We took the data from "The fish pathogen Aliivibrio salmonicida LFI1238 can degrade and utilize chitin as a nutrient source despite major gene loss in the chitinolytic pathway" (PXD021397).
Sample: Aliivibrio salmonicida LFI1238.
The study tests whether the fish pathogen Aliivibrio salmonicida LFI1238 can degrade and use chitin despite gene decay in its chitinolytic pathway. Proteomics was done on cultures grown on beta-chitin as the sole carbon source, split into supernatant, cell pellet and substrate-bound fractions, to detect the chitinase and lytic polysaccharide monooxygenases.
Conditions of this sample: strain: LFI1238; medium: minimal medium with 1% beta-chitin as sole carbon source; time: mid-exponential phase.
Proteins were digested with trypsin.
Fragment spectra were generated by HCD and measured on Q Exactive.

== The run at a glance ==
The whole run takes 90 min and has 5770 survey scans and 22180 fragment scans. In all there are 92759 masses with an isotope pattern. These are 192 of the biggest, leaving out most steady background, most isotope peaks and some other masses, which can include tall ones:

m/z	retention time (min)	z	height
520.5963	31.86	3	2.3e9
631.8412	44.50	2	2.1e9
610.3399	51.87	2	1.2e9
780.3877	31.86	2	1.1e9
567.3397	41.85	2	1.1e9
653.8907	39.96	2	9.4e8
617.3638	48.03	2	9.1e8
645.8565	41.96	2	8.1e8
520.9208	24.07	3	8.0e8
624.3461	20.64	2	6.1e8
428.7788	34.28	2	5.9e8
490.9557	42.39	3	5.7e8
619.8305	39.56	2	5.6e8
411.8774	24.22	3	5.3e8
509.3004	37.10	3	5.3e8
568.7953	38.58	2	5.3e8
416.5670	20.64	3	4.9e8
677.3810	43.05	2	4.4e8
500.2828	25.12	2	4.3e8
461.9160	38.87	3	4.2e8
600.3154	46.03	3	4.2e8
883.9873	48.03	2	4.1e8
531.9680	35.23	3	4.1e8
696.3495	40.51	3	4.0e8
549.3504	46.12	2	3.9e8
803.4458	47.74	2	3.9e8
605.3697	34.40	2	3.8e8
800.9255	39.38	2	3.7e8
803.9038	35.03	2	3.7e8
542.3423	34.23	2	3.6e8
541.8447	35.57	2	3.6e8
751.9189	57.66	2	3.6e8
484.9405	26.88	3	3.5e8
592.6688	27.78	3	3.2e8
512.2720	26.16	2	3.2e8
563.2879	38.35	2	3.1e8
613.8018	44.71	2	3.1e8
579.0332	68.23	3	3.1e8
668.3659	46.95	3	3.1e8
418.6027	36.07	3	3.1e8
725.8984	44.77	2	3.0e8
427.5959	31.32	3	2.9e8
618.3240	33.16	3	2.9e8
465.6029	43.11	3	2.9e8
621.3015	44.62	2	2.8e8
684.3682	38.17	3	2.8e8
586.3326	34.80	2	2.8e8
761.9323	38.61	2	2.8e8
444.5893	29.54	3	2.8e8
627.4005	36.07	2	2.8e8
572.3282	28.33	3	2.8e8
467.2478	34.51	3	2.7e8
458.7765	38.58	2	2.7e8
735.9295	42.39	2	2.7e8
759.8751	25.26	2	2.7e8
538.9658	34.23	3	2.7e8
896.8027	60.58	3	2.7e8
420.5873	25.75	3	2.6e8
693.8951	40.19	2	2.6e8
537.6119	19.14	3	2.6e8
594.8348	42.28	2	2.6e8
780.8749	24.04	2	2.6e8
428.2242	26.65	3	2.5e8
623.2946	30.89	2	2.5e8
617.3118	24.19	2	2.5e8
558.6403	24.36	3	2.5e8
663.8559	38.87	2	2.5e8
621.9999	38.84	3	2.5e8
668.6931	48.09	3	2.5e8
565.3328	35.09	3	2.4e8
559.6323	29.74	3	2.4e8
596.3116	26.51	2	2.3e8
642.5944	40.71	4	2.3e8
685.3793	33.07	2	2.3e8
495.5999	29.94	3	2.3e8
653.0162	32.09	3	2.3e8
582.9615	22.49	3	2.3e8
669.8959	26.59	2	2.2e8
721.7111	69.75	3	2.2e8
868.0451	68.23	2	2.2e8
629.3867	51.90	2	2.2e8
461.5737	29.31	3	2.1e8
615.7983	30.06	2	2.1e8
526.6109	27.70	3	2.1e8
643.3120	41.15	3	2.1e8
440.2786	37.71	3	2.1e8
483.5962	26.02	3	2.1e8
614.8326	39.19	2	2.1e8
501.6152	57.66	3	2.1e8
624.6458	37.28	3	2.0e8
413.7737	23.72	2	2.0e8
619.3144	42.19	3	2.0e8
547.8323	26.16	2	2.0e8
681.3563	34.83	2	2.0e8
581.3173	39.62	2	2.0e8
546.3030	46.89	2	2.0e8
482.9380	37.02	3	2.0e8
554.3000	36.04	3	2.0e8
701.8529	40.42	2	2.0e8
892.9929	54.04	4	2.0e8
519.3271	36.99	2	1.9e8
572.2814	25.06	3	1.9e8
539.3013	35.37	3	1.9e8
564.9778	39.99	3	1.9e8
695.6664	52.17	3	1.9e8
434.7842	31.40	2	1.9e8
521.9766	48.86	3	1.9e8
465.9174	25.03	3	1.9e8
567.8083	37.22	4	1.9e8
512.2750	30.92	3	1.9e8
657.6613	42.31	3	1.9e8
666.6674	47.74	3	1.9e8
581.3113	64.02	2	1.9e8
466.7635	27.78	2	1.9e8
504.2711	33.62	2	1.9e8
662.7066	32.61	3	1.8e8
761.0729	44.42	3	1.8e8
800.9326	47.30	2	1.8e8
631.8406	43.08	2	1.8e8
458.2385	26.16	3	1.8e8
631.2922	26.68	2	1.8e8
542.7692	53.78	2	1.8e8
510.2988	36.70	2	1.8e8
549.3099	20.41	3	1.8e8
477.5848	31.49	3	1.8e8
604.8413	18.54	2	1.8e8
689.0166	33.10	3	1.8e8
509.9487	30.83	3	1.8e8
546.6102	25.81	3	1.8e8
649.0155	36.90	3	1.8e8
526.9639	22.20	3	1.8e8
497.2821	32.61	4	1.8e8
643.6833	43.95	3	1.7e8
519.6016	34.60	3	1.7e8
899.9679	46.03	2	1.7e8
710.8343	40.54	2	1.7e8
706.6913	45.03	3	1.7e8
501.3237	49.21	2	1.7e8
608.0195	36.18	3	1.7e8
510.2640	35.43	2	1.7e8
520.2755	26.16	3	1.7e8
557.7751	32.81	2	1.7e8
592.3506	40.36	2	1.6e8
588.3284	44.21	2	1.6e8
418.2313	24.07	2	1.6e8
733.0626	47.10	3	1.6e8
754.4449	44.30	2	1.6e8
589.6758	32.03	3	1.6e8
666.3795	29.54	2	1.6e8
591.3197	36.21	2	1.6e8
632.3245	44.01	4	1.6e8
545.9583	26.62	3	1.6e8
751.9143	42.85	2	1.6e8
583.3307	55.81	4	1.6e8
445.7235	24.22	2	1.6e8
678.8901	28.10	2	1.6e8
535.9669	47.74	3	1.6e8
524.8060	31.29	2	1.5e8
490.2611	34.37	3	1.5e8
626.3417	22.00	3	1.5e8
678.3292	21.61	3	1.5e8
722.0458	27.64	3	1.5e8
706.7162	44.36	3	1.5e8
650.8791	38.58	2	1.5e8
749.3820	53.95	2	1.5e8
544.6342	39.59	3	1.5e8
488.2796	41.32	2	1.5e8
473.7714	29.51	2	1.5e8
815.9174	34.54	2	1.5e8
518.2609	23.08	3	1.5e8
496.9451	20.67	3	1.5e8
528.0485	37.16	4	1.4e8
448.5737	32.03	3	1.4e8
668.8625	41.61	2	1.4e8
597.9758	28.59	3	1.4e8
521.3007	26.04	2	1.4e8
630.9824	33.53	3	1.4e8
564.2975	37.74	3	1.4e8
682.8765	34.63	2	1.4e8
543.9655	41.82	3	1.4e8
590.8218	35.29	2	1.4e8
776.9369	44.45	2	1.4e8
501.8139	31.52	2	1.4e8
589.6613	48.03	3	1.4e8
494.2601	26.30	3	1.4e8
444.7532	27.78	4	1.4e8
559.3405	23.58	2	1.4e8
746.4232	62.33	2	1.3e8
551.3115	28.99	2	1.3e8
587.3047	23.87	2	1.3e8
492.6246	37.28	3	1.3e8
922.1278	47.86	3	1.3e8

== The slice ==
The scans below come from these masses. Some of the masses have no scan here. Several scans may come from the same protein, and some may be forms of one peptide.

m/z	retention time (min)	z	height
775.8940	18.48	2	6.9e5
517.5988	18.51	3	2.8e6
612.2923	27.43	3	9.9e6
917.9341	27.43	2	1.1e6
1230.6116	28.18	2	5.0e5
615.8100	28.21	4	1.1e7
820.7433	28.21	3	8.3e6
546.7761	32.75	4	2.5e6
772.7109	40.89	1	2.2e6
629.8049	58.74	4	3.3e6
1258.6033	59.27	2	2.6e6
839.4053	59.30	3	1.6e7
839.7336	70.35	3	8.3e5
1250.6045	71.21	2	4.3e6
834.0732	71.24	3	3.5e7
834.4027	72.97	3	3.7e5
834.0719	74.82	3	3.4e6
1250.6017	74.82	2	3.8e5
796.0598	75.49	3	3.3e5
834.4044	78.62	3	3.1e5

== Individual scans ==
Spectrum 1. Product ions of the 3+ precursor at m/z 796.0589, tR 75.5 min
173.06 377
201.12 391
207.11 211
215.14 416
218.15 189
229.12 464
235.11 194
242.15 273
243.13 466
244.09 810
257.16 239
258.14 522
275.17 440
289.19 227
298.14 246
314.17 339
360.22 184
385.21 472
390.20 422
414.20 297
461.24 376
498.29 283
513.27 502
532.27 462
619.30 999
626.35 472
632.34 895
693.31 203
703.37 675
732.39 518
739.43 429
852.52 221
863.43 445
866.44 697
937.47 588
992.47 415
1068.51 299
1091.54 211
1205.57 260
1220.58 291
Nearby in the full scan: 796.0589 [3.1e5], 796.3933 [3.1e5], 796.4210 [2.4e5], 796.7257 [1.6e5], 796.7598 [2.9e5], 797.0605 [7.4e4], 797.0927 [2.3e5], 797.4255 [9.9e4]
What each peak is:
b2: 173.06
y2-NH3: 201.12
int AY-CO: 207.11
int IT: 215.14
y2: 218.15
int DI: 229.12
int AY: 235.11
int GAL: 242.15
b3: 244.09
y3: 289.19
y4: 360.22
b5: 414.20
b6: 513.27
b7: 626.35
y7: 632.34
y8: 703.37
y9: 866.44
y10: 937.47
y11: 1068.51
b12: 1205.57
Sequence: DGALGVITDFTDIMAYAGNTAAAK [very high, 99%]
Protein: Major outer membrane protein OmpU (ompU, B6END2)

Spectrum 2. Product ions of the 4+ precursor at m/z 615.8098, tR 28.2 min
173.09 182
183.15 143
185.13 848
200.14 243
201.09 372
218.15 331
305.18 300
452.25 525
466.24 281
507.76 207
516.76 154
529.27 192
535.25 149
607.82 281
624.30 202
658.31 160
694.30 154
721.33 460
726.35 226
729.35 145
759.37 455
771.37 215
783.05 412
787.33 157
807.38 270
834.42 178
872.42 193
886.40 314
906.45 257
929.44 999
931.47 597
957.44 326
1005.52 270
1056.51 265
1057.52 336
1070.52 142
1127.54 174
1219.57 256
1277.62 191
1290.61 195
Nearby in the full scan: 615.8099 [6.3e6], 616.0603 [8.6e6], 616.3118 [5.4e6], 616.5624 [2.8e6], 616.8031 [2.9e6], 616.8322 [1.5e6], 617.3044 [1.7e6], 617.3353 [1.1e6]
What each peak is:
b2: 185.13
y2-H2O: 200.14
y2: 218.15
y3: 305.18
y4: 452.25
y10++: 529.27
y6: 624.30
y20+++: 726.35
y21+++: 759.37
y7: 771.37
y22+++: 783.05
y8: 872.42
y9: 929.44
y10: 1057.52
b10: 1070.52
y12: 1277.62
Sequence: IAVADRTDNNLGYKGTFGDFSAK [very high, 99%]
Protein: Major outer membrane protein OmpU (ompU, B6END2)

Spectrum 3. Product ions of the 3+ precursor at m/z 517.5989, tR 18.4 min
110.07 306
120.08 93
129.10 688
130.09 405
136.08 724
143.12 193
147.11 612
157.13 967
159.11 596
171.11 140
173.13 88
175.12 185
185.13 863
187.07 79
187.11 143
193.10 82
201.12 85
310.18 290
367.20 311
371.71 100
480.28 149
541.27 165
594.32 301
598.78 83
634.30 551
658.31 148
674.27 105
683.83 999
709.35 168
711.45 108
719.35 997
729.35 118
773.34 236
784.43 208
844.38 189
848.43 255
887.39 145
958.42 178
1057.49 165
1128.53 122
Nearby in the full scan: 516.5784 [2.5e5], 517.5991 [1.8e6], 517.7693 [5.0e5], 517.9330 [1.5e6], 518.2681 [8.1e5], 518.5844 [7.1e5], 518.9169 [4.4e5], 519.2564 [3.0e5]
What each peak is:
y1-H2O: 129.10
y1-NH3: 130.09
Y immonium: 136.08
int AV-CO: 143.12
y1: 147.11
a2: 157.13
int AV: 171.11
b2: 185.13
int AD: 187.07
y2: 310.18
y3: 367.20
y4: 480.28
y9++: 541.27
y5: 594.32
y10++: 598.78
y11++: 634.30
y12++: 683.83
y6: 709.35
y13++: 719.35
Sequence: IAVADRTDN(deam)NLGYK [high, 90%]; or IAVADRTDNN(deam)LGYK [very low, 5%]
These differ only in where the modification sits.
Protein: Major outer membrane protein OmpU (ompU, B6END2)

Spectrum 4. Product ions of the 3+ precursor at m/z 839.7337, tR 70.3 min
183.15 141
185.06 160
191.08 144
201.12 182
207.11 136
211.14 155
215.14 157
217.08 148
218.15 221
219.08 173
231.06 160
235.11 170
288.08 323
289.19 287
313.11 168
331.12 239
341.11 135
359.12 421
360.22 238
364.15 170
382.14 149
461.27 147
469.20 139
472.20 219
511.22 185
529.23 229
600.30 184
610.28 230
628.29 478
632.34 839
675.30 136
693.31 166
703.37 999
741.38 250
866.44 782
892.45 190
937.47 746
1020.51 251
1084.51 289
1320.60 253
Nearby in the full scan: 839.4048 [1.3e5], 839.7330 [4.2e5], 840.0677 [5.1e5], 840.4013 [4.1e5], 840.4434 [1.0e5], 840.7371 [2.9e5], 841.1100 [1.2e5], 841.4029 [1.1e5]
Compared with scan 1, the neutral mass is about 131.02 Da heavier. Shared peaks include scan 1's y2, y3, y4, y7, y8, y9 and y10.
What each peak is:
int M(ox)A-CO: 191.08
y2-NH3: 201.12
int AY-CO: 207.11
int IT: 215.14
int TD: 217.08
y2: 218.15
int M(ox)A: 219.08
b2: 231.06
int AY: 235.11
b3: 288.08
y3: 289.19
a4: 331.12
b4-H2O: 341.11
b4: 359.12
y4: 360.22
int TDF: 364.15
int M(ox)AY: 382.14
y5: 461.27
b5: 472.20
b6-H2O: 511.22
b6: 529.23
a7: 600.30
b7-H2O: 610.28
b7: 628.29
y7: 632.34
y8: 703.37
b8: 741.38
y9: 866.44
y10: 937.47
y11-CH4SO: 1020.51
y11: 1084.51
b13: 1320.60
Sequence: N(deam)DGALGVITDFTDIM(ox)AYAGNTAAAK [very high, 99%]
Protein: Major outer membrane protein OmpU (ompU, B6END2)

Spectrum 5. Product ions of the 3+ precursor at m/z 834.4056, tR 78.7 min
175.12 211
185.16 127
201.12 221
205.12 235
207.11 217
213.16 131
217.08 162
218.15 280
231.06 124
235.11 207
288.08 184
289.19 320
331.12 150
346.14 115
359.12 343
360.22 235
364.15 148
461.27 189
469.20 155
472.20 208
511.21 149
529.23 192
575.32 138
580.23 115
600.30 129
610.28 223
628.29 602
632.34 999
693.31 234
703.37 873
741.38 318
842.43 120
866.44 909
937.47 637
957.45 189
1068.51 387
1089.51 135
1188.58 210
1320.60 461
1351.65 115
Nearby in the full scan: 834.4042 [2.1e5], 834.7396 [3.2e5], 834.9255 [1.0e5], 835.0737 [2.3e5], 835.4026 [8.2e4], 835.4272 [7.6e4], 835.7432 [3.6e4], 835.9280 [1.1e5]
Compared with scan 4, this peptide measures about 15.98 Da lighter. Shared peaks include that scan's y2, y3, y4, y5, y7, y8, y9 and y10. Shifted by that mass: scan 4's y11 to 1068.51.
What each peak is:
int VI-CO: 185.16
y2-NH3: 201.12
int AY-CO: 207.11
int VI: 213.16
int TD: 217.08
y2: 218.15
b2: 231.06
int AY: 235.11
b3: 288.08
y3: 289.19
a4: 331.12
int TDF-H2O: 346.14
b4: 359.12
y4: 360.22
int TDF: 364.15
y5: 461.27
b5: 472.20
b6-H2O: 511.21
b6: 529.23
y6: 575.32
a7: 600.30
b7-H2O: 610.28
b7: 628.29
y7: 632.34
y8: 703.37
b8: 741.38
b9: 842.43
y9: 866.44
y10: 937.47
b10: 957.45
y11: 1068.51
b13: 1320.60
Sequence: N(deam)DGALGVITDFTDIMAYAGNTAAAK [high, 90%]
Protein: Major outer membrane protein OmpU (ompU, B6END2)

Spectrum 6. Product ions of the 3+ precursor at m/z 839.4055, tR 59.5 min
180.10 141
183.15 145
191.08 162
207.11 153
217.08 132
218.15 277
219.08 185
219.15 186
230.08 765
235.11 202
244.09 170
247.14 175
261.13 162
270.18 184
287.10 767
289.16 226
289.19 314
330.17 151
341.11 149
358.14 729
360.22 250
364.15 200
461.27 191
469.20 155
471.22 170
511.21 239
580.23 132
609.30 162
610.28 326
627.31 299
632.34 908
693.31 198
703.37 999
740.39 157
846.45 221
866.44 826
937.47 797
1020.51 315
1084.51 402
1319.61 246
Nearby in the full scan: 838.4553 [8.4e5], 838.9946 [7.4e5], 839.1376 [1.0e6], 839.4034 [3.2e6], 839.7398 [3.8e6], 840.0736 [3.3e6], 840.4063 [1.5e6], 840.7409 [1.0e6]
Against scan 4, this peptide measures about 0.98 Da lighter. The peaks in common include that scan's y3, y4, y5, y7, y8, y9, y10 and y11. Shifted by that mass: that scan's b2 to 230.08, b3 to 287.10, b4 to 358.14, b5 to 471.22, b7 to 627.31.
What each peak is:
int M(ox)A-CO: 191.08
int AY-CO: 207.11
int TD: 217.08
y2: 218.15
int M(ox)A: 219.08
b2: 230.08
int AY: 235.11
int DGA: 244.09
int IM(ox): 261.13
int LGV: 270.18
b3: 287.10
y3: 289.19
int ITD: 330.17
b4-NH3: 341.11
b4: 358.14
y4: 360.22
int TDF: 364.15
y5: 461.27
b5: 471.22
b6-NH3: 511.21
b7-H2O: 609.30
b7-NH3: 610.28
b7: 627.31
y7: 632.34
y8: 703.37
b8: 740.39
y9: 866.44
y10: 937.47
y11-CH4SO: 1020.51
y11: 1084.51
b13: 1319.61
Sequence: NDGALGVITDFTDIM(ox)AYAGNTAAAK [very high, 99%]
Protein: Major outer membrane protein OmpU (ompU, B6END2)

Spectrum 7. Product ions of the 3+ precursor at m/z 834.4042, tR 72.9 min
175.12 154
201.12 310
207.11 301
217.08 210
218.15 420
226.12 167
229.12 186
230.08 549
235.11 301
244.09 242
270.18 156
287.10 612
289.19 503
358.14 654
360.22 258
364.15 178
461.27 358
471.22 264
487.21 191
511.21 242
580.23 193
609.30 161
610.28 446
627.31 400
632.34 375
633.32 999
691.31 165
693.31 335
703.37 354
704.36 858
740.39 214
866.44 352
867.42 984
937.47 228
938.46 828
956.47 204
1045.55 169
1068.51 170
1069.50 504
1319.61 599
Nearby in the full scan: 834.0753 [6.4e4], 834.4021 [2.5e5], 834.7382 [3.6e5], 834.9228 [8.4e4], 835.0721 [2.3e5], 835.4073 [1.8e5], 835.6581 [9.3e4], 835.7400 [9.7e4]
The same precursor as scan 5, but 6 min earlier. A modification may sit on another residue here, which would move the fragments between the two sites. Recurring here: scan 5's y2, y3, y4 and y5.
What each peak is:
y2-NH3: 201.12
int AY-CO: 207.11
int TD: 217.08
y2: 218.15
int DI: 229.12
b2: 230.08
int AY: 235.11
int DGA: 244.09
int LGV: 270.18
b3: 287.10
y3: 289.19
b4: 358.14
y4: 360.22
int TDF: 364.15
y5: 461.27
b5: 471.22
b6-NH3: 511.21
b7-H2O: 609.30
b7-NH3: 610.28
b7: 627.31
y7: 633.32
y8: 704.36
b8: 740.39
y9: 867.42
y10: 938.46
b10: 956.47
y11: 1069.50
b13: 1319.61
Sequence: NDGALGVITDFTDIMAYAGN(deam)TAAAK [low, 50%]; or NDGALGVITDFTDIMAYAGNTAAAK at M+1 [low, 45%]
Either deamidation, or the instrument picked a heavier isotope.
Protein: Major outer membrane protein OmpU (ompU, B6END2)

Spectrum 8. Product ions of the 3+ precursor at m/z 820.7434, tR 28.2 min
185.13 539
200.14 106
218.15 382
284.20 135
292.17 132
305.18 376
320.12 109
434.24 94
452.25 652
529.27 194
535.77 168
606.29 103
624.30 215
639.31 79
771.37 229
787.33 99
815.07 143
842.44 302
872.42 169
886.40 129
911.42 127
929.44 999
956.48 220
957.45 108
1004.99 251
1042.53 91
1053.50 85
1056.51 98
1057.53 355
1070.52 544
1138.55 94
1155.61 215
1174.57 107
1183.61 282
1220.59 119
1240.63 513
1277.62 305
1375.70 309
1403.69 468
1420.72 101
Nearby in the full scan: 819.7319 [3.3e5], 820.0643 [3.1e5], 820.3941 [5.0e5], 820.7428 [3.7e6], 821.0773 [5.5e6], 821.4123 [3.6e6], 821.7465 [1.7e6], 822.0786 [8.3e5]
The same neutral mass as scan 2, in a different charge state and at about the same time. The peaks in common include scan 2's y4, y6, y7, y8, y9, y10, y10++ and y12.
What each peak is:
b2: 185.13
y2-H2O: 200.14
y2: 218.15
b3: 284.20
int YK: 292.17
y3: 305.18
int FGD: 320.12
y4-H2O: 434.24
y4: 452.25
y10++: 529.27
b10++: 535.77
y6-H2O: 606.29
y6: 624.30
y12++: 639.31
y7: 771.37
parent-NH3+++: 815.07
b8: 842.44
y8: 872.42
y9-H2O: 911.42
y9: 929.44
b9: 956.48
b19++: 1004.99
y19++: 1053.50
y10: 1057.53
b10: 1070.52
y21++: 1138.55
a11: 1155.61
b11: 1183.61
y11: 1220.59
b12: 1240.63
y12: 1277.62
a13: 1375.70
b13: 1403.69
Sequence: IAVADRTDNNLGYKGTFGDFSAK [very high, 99%]
Protein: Major outer membrane protein OmpU (ompU, B6END2)

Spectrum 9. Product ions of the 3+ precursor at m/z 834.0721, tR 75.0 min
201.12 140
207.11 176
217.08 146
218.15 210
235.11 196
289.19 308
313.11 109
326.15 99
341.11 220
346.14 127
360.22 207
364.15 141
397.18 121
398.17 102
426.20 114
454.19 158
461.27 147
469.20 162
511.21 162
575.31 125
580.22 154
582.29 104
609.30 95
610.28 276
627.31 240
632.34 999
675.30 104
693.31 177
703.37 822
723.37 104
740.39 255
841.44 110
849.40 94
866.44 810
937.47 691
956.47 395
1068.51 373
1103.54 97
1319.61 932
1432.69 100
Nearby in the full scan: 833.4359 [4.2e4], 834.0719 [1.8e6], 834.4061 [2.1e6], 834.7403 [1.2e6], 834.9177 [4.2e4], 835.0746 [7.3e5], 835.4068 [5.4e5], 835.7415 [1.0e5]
Compared with scan 5, the neutral mass is about 1.00 Da lighter. The peaks in common include scan 5's y4, y5, y6, y7, y8, y9, y10 and y11. Moved by the same mass: scan 5's b8 to 740.39, b9 to 841.44, b10 to 956.47, b13 to 1319.61.
What each peak is:
y2-NH3: 201.12
int AY-CO: 207.11
int TD: 217.08
y2: 218.15
int AY: 235.11
y3: 289.19
b4-NH3: 341.11
int TDF-H2O: 346.14
y4: 360.22
int TDF: 364.15
b5-NH3: 454.19
y5: 461.27
b6-NH3: 511.21
y6: 575.31
b7-H2O: 609.30
b7-NH3: 610.28
b7: 627.31
y7: 632.34
y8: 703.37
b8-NH3: 723.37
b8: 740.39
b9: 841.44
y9-NH3: 849.40
y9: 866.44
y10: 937.47
b10: 956.47
y11: 1068.51
b11: 1103.54
b13: 1319.61
b14: 1432.69
Sequence: NDGALGVITDFTDIMAYAGNTAAAK [very high, 99%]
Protein: Major outer membrane protein OmpU (ompU, B6END2)

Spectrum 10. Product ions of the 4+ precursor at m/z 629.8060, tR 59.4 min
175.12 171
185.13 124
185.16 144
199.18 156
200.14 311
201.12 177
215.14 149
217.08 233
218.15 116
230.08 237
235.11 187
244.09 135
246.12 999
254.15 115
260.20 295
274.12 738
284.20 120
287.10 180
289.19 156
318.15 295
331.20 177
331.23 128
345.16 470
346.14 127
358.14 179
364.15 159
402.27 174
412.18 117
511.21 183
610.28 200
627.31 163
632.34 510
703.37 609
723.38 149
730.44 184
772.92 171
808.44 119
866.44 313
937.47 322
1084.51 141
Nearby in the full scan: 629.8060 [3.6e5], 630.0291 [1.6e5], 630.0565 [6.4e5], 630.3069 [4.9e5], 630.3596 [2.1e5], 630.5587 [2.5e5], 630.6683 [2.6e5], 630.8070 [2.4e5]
Same neutral mass as scan 6, in a different charge state and at about the same time. Recurring here: scan 6's b7, y2, y3, y7, y8, y9, y10 and y11.
What each peak is:
y2-H2O: 200.14
y2-NH3: 201.12
y2: 218.15
b2: 230.08
int DGA: 244.09
b3: 287.10
y3: 289.19
int TDF-H2O: 346.14
b4: 358.14
int TDF: 364.15
b6-NH3: 511.21
b7-NH3: 610.28
b7: 627.31
y7: 632.34
y8: 703.37
y9: 866.44
y10: 937.47
y11: 1084.51
Sequence: NDGALGVITDFTDIM(ox)AYAGNTAAAK [high, 90%]
Protein: Major outer membrane protein OmpU (ompU, B6END2)

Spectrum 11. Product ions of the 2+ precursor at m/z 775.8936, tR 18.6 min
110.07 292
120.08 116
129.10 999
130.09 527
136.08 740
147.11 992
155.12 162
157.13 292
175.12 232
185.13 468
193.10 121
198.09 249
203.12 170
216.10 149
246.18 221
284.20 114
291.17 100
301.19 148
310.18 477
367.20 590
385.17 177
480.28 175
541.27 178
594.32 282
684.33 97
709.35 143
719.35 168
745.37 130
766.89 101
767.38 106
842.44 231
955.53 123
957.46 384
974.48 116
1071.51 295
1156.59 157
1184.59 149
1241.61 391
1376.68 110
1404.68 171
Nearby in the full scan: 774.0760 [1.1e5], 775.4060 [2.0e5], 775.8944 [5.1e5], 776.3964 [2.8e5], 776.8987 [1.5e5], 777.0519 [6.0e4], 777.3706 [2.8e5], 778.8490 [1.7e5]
The same neutral mass as scan 3, at another charge and at about the same time. Recurring here: that scan's y1, y2, y3, y4, y5, y6, y9++ and y13++.
What each peak is:
y1-H2O: 129.10
y1-NH3: 130.09
Y immonium: 136.08
y1: 147.11
a2: 157.13
b2: 185.13
b3: 284.20
y2: 310.18
y3: 367.20
y4: 480.28
y9++: 541.27
y5: 594.32
y6: 709.35
y13++: 719.35
parent-H2O++: 766.89
parent-NH3++: 767.38
b8: 842.44
b9: 957.46
b10: 1071.51
a11: 1156.59
b11: 1184.59
b12: 1241.61
a13: 1376.68
b13: 1404.68
Sequence: IAVADRTDN(deam)NLGYK [very high, 99%]
Protein: Major outer membrane protein OmpU (ompU, B6END2)

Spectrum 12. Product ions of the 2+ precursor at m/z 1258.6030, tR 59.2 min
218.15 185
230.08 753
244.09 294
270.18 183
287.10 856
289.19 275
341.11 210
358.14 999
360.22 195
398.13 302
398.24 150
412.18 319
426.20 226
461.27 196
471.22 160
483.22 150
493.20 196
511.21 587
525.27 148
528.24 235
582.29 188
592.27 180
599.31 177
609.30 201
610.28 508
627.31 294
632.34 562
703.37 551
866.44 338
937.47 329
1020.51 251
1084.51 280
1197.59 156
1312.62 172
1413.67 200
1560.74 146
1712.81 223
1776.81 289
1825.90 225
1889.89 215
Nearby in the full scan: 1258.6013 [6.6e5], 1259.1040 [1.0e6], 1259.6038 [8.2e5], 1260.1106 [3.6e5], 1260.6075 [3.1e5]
Same neutral mass as scan 6, in a different charge state and at about the same time. The peaks in common include scan 6's y3, y4, y5, y7, y8, y9, y10 and y11.
What each peak is:
y2: 218.15
b2: 230.08
int DGA: 244.09
int LGV: 270.18
b3: 287.10
y3: 289.19
b4-NH3: 341.11
b4: 358.14
y4: 360.22
y5: 461.27
b5: 471.22
b6-NH3: 511.21
b6: 528.24
a7: 599.31
b7-H2O: 609.30
b7-NH3: 610.28
b7: 627.31
y7: 632.34
y8: 703.37
y9: 866.44
y10: 937.47
y11-CH4SO: 1020.51
y11: 1084.51
y12: 1197.59
y13: 1312.62
y14: 1413.67
y15: 1560.74
y17-CH4SO: 1712.81
y17: 1776.81
y18-CH4SO: 1825.90
y18: 1889.89
Sequence: NDGALGVITDFTDIM(ox)AYAGNTAAAK [very high, 99%]
Protein: Major outer membrane protein OmpU (ompU, B6END2)

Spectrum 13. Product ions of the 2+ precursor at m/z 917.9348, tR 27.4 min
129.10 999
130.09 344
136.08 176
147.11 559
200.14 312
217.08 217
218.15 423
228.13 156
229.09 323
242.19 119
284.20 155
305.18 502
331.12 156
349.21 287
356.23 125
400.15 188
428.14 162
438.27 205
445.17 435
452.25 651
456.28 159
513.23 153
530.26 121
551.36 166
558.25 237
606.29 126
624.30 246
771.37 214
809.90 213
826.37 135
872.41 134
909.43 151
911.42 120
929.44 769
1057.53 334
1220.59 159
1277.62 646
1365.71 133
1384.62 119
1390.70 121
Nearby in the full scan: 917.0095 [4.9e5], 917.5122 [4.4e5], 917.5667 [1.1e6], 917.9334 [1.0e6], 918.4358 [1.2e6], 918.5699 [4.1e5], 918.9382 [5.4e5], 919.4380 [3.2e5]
Compared with scan 8, this peptide measures about 625.35 Da lighter. Shared peaks include that scan's y4, y6, y7, y8, y9, y10, y11 and y12. Shifted by that mass: scan 8's b8 to 217.08 (b2 here), b9 to 331.12 (b3 here), b10 to 445.17 (b4 here), b11 to 558.25 (b5 here).
What each peak is:
y1-H2O: 129.10
y1-NH3: 130.09
Y immonium: 136.08
y1: 147.11
y2-H2O: 200.14
b2: 217.08
y2: 218.15
int NL: 228.13
int NN: 229.09
y3: 305.18
b3: 331.12
b4-NH3: 428.14
b4: 445.17
y4: 452.25
a5: 530.26
b5: 558.25
b11++: 606.29
y6: 624.30
y7: 771.37
y15++: 809.90
y8: 872.41
y9-H2O: 911.42
y9: 929.44
y10: 1057.53
y11: 1220.59
y12: 1277.62
y13: 1390.70
Sequence: TDNNLGYKGTFGDFSAK [very high, 99%]
Protein: Major outer membrane protein OmpU (ompU, B6END2)

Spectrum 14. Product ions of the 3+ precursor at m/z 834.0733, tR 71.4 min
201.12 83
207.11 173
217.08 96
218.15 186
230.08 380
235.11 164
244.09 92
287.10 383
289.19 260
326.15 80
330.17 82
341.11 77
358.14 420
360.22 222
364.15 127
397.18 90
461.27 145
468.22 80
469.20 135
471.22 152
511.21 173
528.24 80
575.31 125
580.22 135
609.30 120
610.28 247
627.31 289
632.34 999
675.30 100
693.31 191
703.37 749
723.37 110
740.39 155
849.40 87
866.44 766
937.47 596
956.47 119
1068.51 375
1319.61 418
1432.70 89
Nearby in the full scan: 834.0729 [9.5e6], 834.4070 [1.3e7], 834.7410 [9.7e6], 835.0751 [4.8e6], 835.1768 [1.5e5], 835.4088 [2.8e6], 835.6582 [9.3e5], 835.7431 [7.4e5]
The same precursor as scan 9, but 4 min earlier. Shared peaks include scan 9's y4, y5, y6, y7, y8, y9, y10 and y11.
What each peak is:
y2-NH3: 201.12
int AY-CO: 207.11
int TD: 217.08
y2: 218.15
b2: 230.08
int AY: 235.11
int DGA: 244.09
b3: 287.10
y3: 289.19
int ITD: 330.17
b4-NH3: 341.11
b4: 358.14
y4: 360.22
int TDF: 364.15
y5: 461.27
b5: 471.22
b6-NH3: 511.21
b6: 528.24
y6: 575.31
b7-H2O: 609.30
b7-NH3: 610.28
b7: 627.31
y7: 632.34
y8: 703.37
b8-NH3: 723.37
b8: 740.39
y9-NH3: 849.40
y9: 866.44
y10: 937.47
b10: 956.47
y11: 1068.51
b13: 1319.61
b14: 1432.70
Sequence: NDGALGVITDFTDIMAYAGNTAAAK [very high, 99%]
Protein: Major outer membrane protein OmpU (ompU, B6END2)

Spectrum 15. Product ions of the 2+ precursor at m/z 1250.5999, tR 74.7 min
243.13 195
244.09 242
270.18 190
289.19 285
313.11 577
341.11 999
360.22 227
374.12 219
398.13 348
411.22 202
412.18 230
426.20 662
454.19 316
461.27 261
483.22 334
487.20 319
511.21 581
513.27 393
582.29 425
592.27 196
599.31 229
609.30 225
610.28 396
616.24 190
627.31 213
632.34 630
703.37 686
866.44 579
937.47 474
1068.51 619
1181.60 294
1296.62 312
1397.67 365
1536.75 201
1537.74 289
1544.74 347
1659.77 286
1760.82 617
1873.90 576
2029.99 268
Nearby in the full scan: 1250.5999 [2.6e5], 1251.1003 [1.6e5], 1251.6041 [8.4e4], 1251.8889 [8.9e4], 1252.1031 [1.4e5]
Same neutral mass as scan 9, at another charge and at about the same time. Shared peaks include that scan's y3, y4, y5, y7, y8, y9, y10 and y11.
What each peak is:
int DGA: 244.09
int LGV: 270.18
y3: 289.19
b4-NH3: 341.11
y4: 360.22
b5-NH3: 454.19
y5: 461.27
b6-NH3: 511.21
a7: 599.31
b7-H2O: 609.30
b7-NH3: 610.28
b7: 627.31
y7: 632.34
y8: 703.37
y9: 866.44
y10: 937.47
y11: 1068.51
y12: 1181.60
y13: 1296.62
y14: 1397.67
y15: 1544.74
y16: 1659.77
y17: 1760.82
y18: 1873.90
y20: 2029.99
Sequence: NDGALGVITDFTDIMAYAGNTAAAK [very high, 99%]
Protein: Major outer membrane protein OmpU (ompU, B6END2)

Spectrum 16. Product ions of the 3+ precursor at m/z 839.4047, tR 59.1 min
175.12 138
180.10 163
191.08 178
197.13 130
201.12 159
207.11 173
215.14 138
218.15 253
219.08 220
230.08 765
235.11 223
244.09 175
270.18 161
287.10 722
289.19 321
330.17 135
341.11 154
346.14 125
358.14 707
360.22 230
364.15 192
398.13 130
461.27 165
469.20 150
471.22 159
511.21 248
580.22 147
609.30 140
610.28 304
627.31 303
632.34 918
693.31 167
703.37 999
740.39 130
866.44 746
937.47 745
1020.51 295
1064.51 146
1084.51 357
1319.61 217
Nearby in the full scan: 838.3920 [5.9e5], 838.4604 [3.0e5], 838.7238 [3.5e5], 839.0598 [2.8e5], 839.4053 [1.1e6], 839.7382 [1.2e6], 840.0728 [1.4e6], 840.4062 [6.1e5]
Same neutral mass as scan 12, in a different charge state and at about the same time. Recurring here: that scan's y3, y4, y5, y7, y8, y9, y10 and y11.
What each peak is:
int M(ox)A-CO: 191.08
int IT-H2O: 197.13
y2-NH3: 201.12
int AY-CO: 207.11
int IT: 215.14
y2: 218.15
int M(ox)A: 219.08
b2: 230.08
int AY: 235.11
int DGA: 244.09
int LGV: 270.18
b3: 287.10
y3: 289.19
int ITD: 330.17
b4-NH3: 341.11
int TDF-H2O: 346.14
b4: 358.14
y4: 360.22
int TDF: 364.15
y5: 461.27
b5: 471.22
b6-NH3: 511.21
b7-H2O: 609.30
b7-NH3: 610.28
b7: 627.31
y7: 632.34
y8: 703.37
b8: 740.39
y9: 866.44
y10: 937.47
y11-CH4SO: 1020.51
y11: 1084.51
b13: 1319.61
Sequence: NDGALGVITDFTDIM(ox)AYAGNTAAAK [very high, 99%]
Protein: Major outer membrane protein OmpU (ompU, B6END2)

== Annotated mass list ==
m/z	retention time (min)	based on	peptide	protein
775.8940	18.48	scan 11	IAVADRTDN(deam)NLGYK	ompU
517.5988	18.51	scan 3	IAVADRTDN(deam)NLGYK (site uncertain)	ompU
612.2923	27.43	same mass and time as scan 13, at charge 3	TDNNLGYKGTFGDFSAK	ompU
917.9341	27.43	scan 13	TDNNLGYKGTFGDFSAK	ompU
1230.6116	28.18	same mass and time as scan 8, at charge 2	IAVADRTDNNLGYKGTFGDFSAK	ompU
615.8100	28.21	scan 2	IAVADRTDNNLGYKGTFGDFSAK	ompU
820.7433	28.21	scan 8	IAVADRTDNNLGYKGTFGDFSAK	ompU
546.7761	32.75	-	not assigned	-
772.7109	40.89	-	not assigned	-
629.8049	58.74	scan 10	NDGALGVITDFTDIM(ox)AYAGNTAAAK	ompU
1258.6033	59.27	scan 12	NDGALGVITDFTDIM(ox)AYAGNTAAAK	ompU
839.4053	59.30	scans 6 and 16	NDGALGVITDFTDIM(ox)AYAGNTAAAK	ompU
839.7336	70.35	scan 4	N(deam)DGALGVITDFTDIM(ox)AYAGNTAAAK	ompU
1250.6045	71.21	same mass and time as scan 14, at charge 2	NDGALGVITDFTDIMAYAGNTAAAK	ompU
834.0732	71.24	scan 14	NDGALGVITDFTDIMAYAGNTAAAK	ompU
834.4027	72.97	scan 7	NDGALGVITDFTDIMAYAGN(deam)TAAAK (uncertain)	ompU
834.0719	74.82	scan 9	NDGALGVITDFTDIMAYAGNTAAAK	ompU
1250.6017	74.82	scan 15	NDGALGVITDFTDIMAYAGNTAAAK	ompU
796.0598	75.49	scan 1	DGALGVITDFTDIMAYAGNTAAAK	ompU
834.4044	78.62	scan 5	N(deam)DGALGVITDFTDIMAYAGNTAAAK	ompU

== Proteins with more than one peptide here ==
- Scans 1, 2, 3, 4, 5, 6, 7, 8, 9, 10, 11, 12, 13, 14, 15 and 16: 5 peptides of Major outer membrane protein OmpU (ompU, B6END2). These scans cover residues 114-161 of its 333 residues.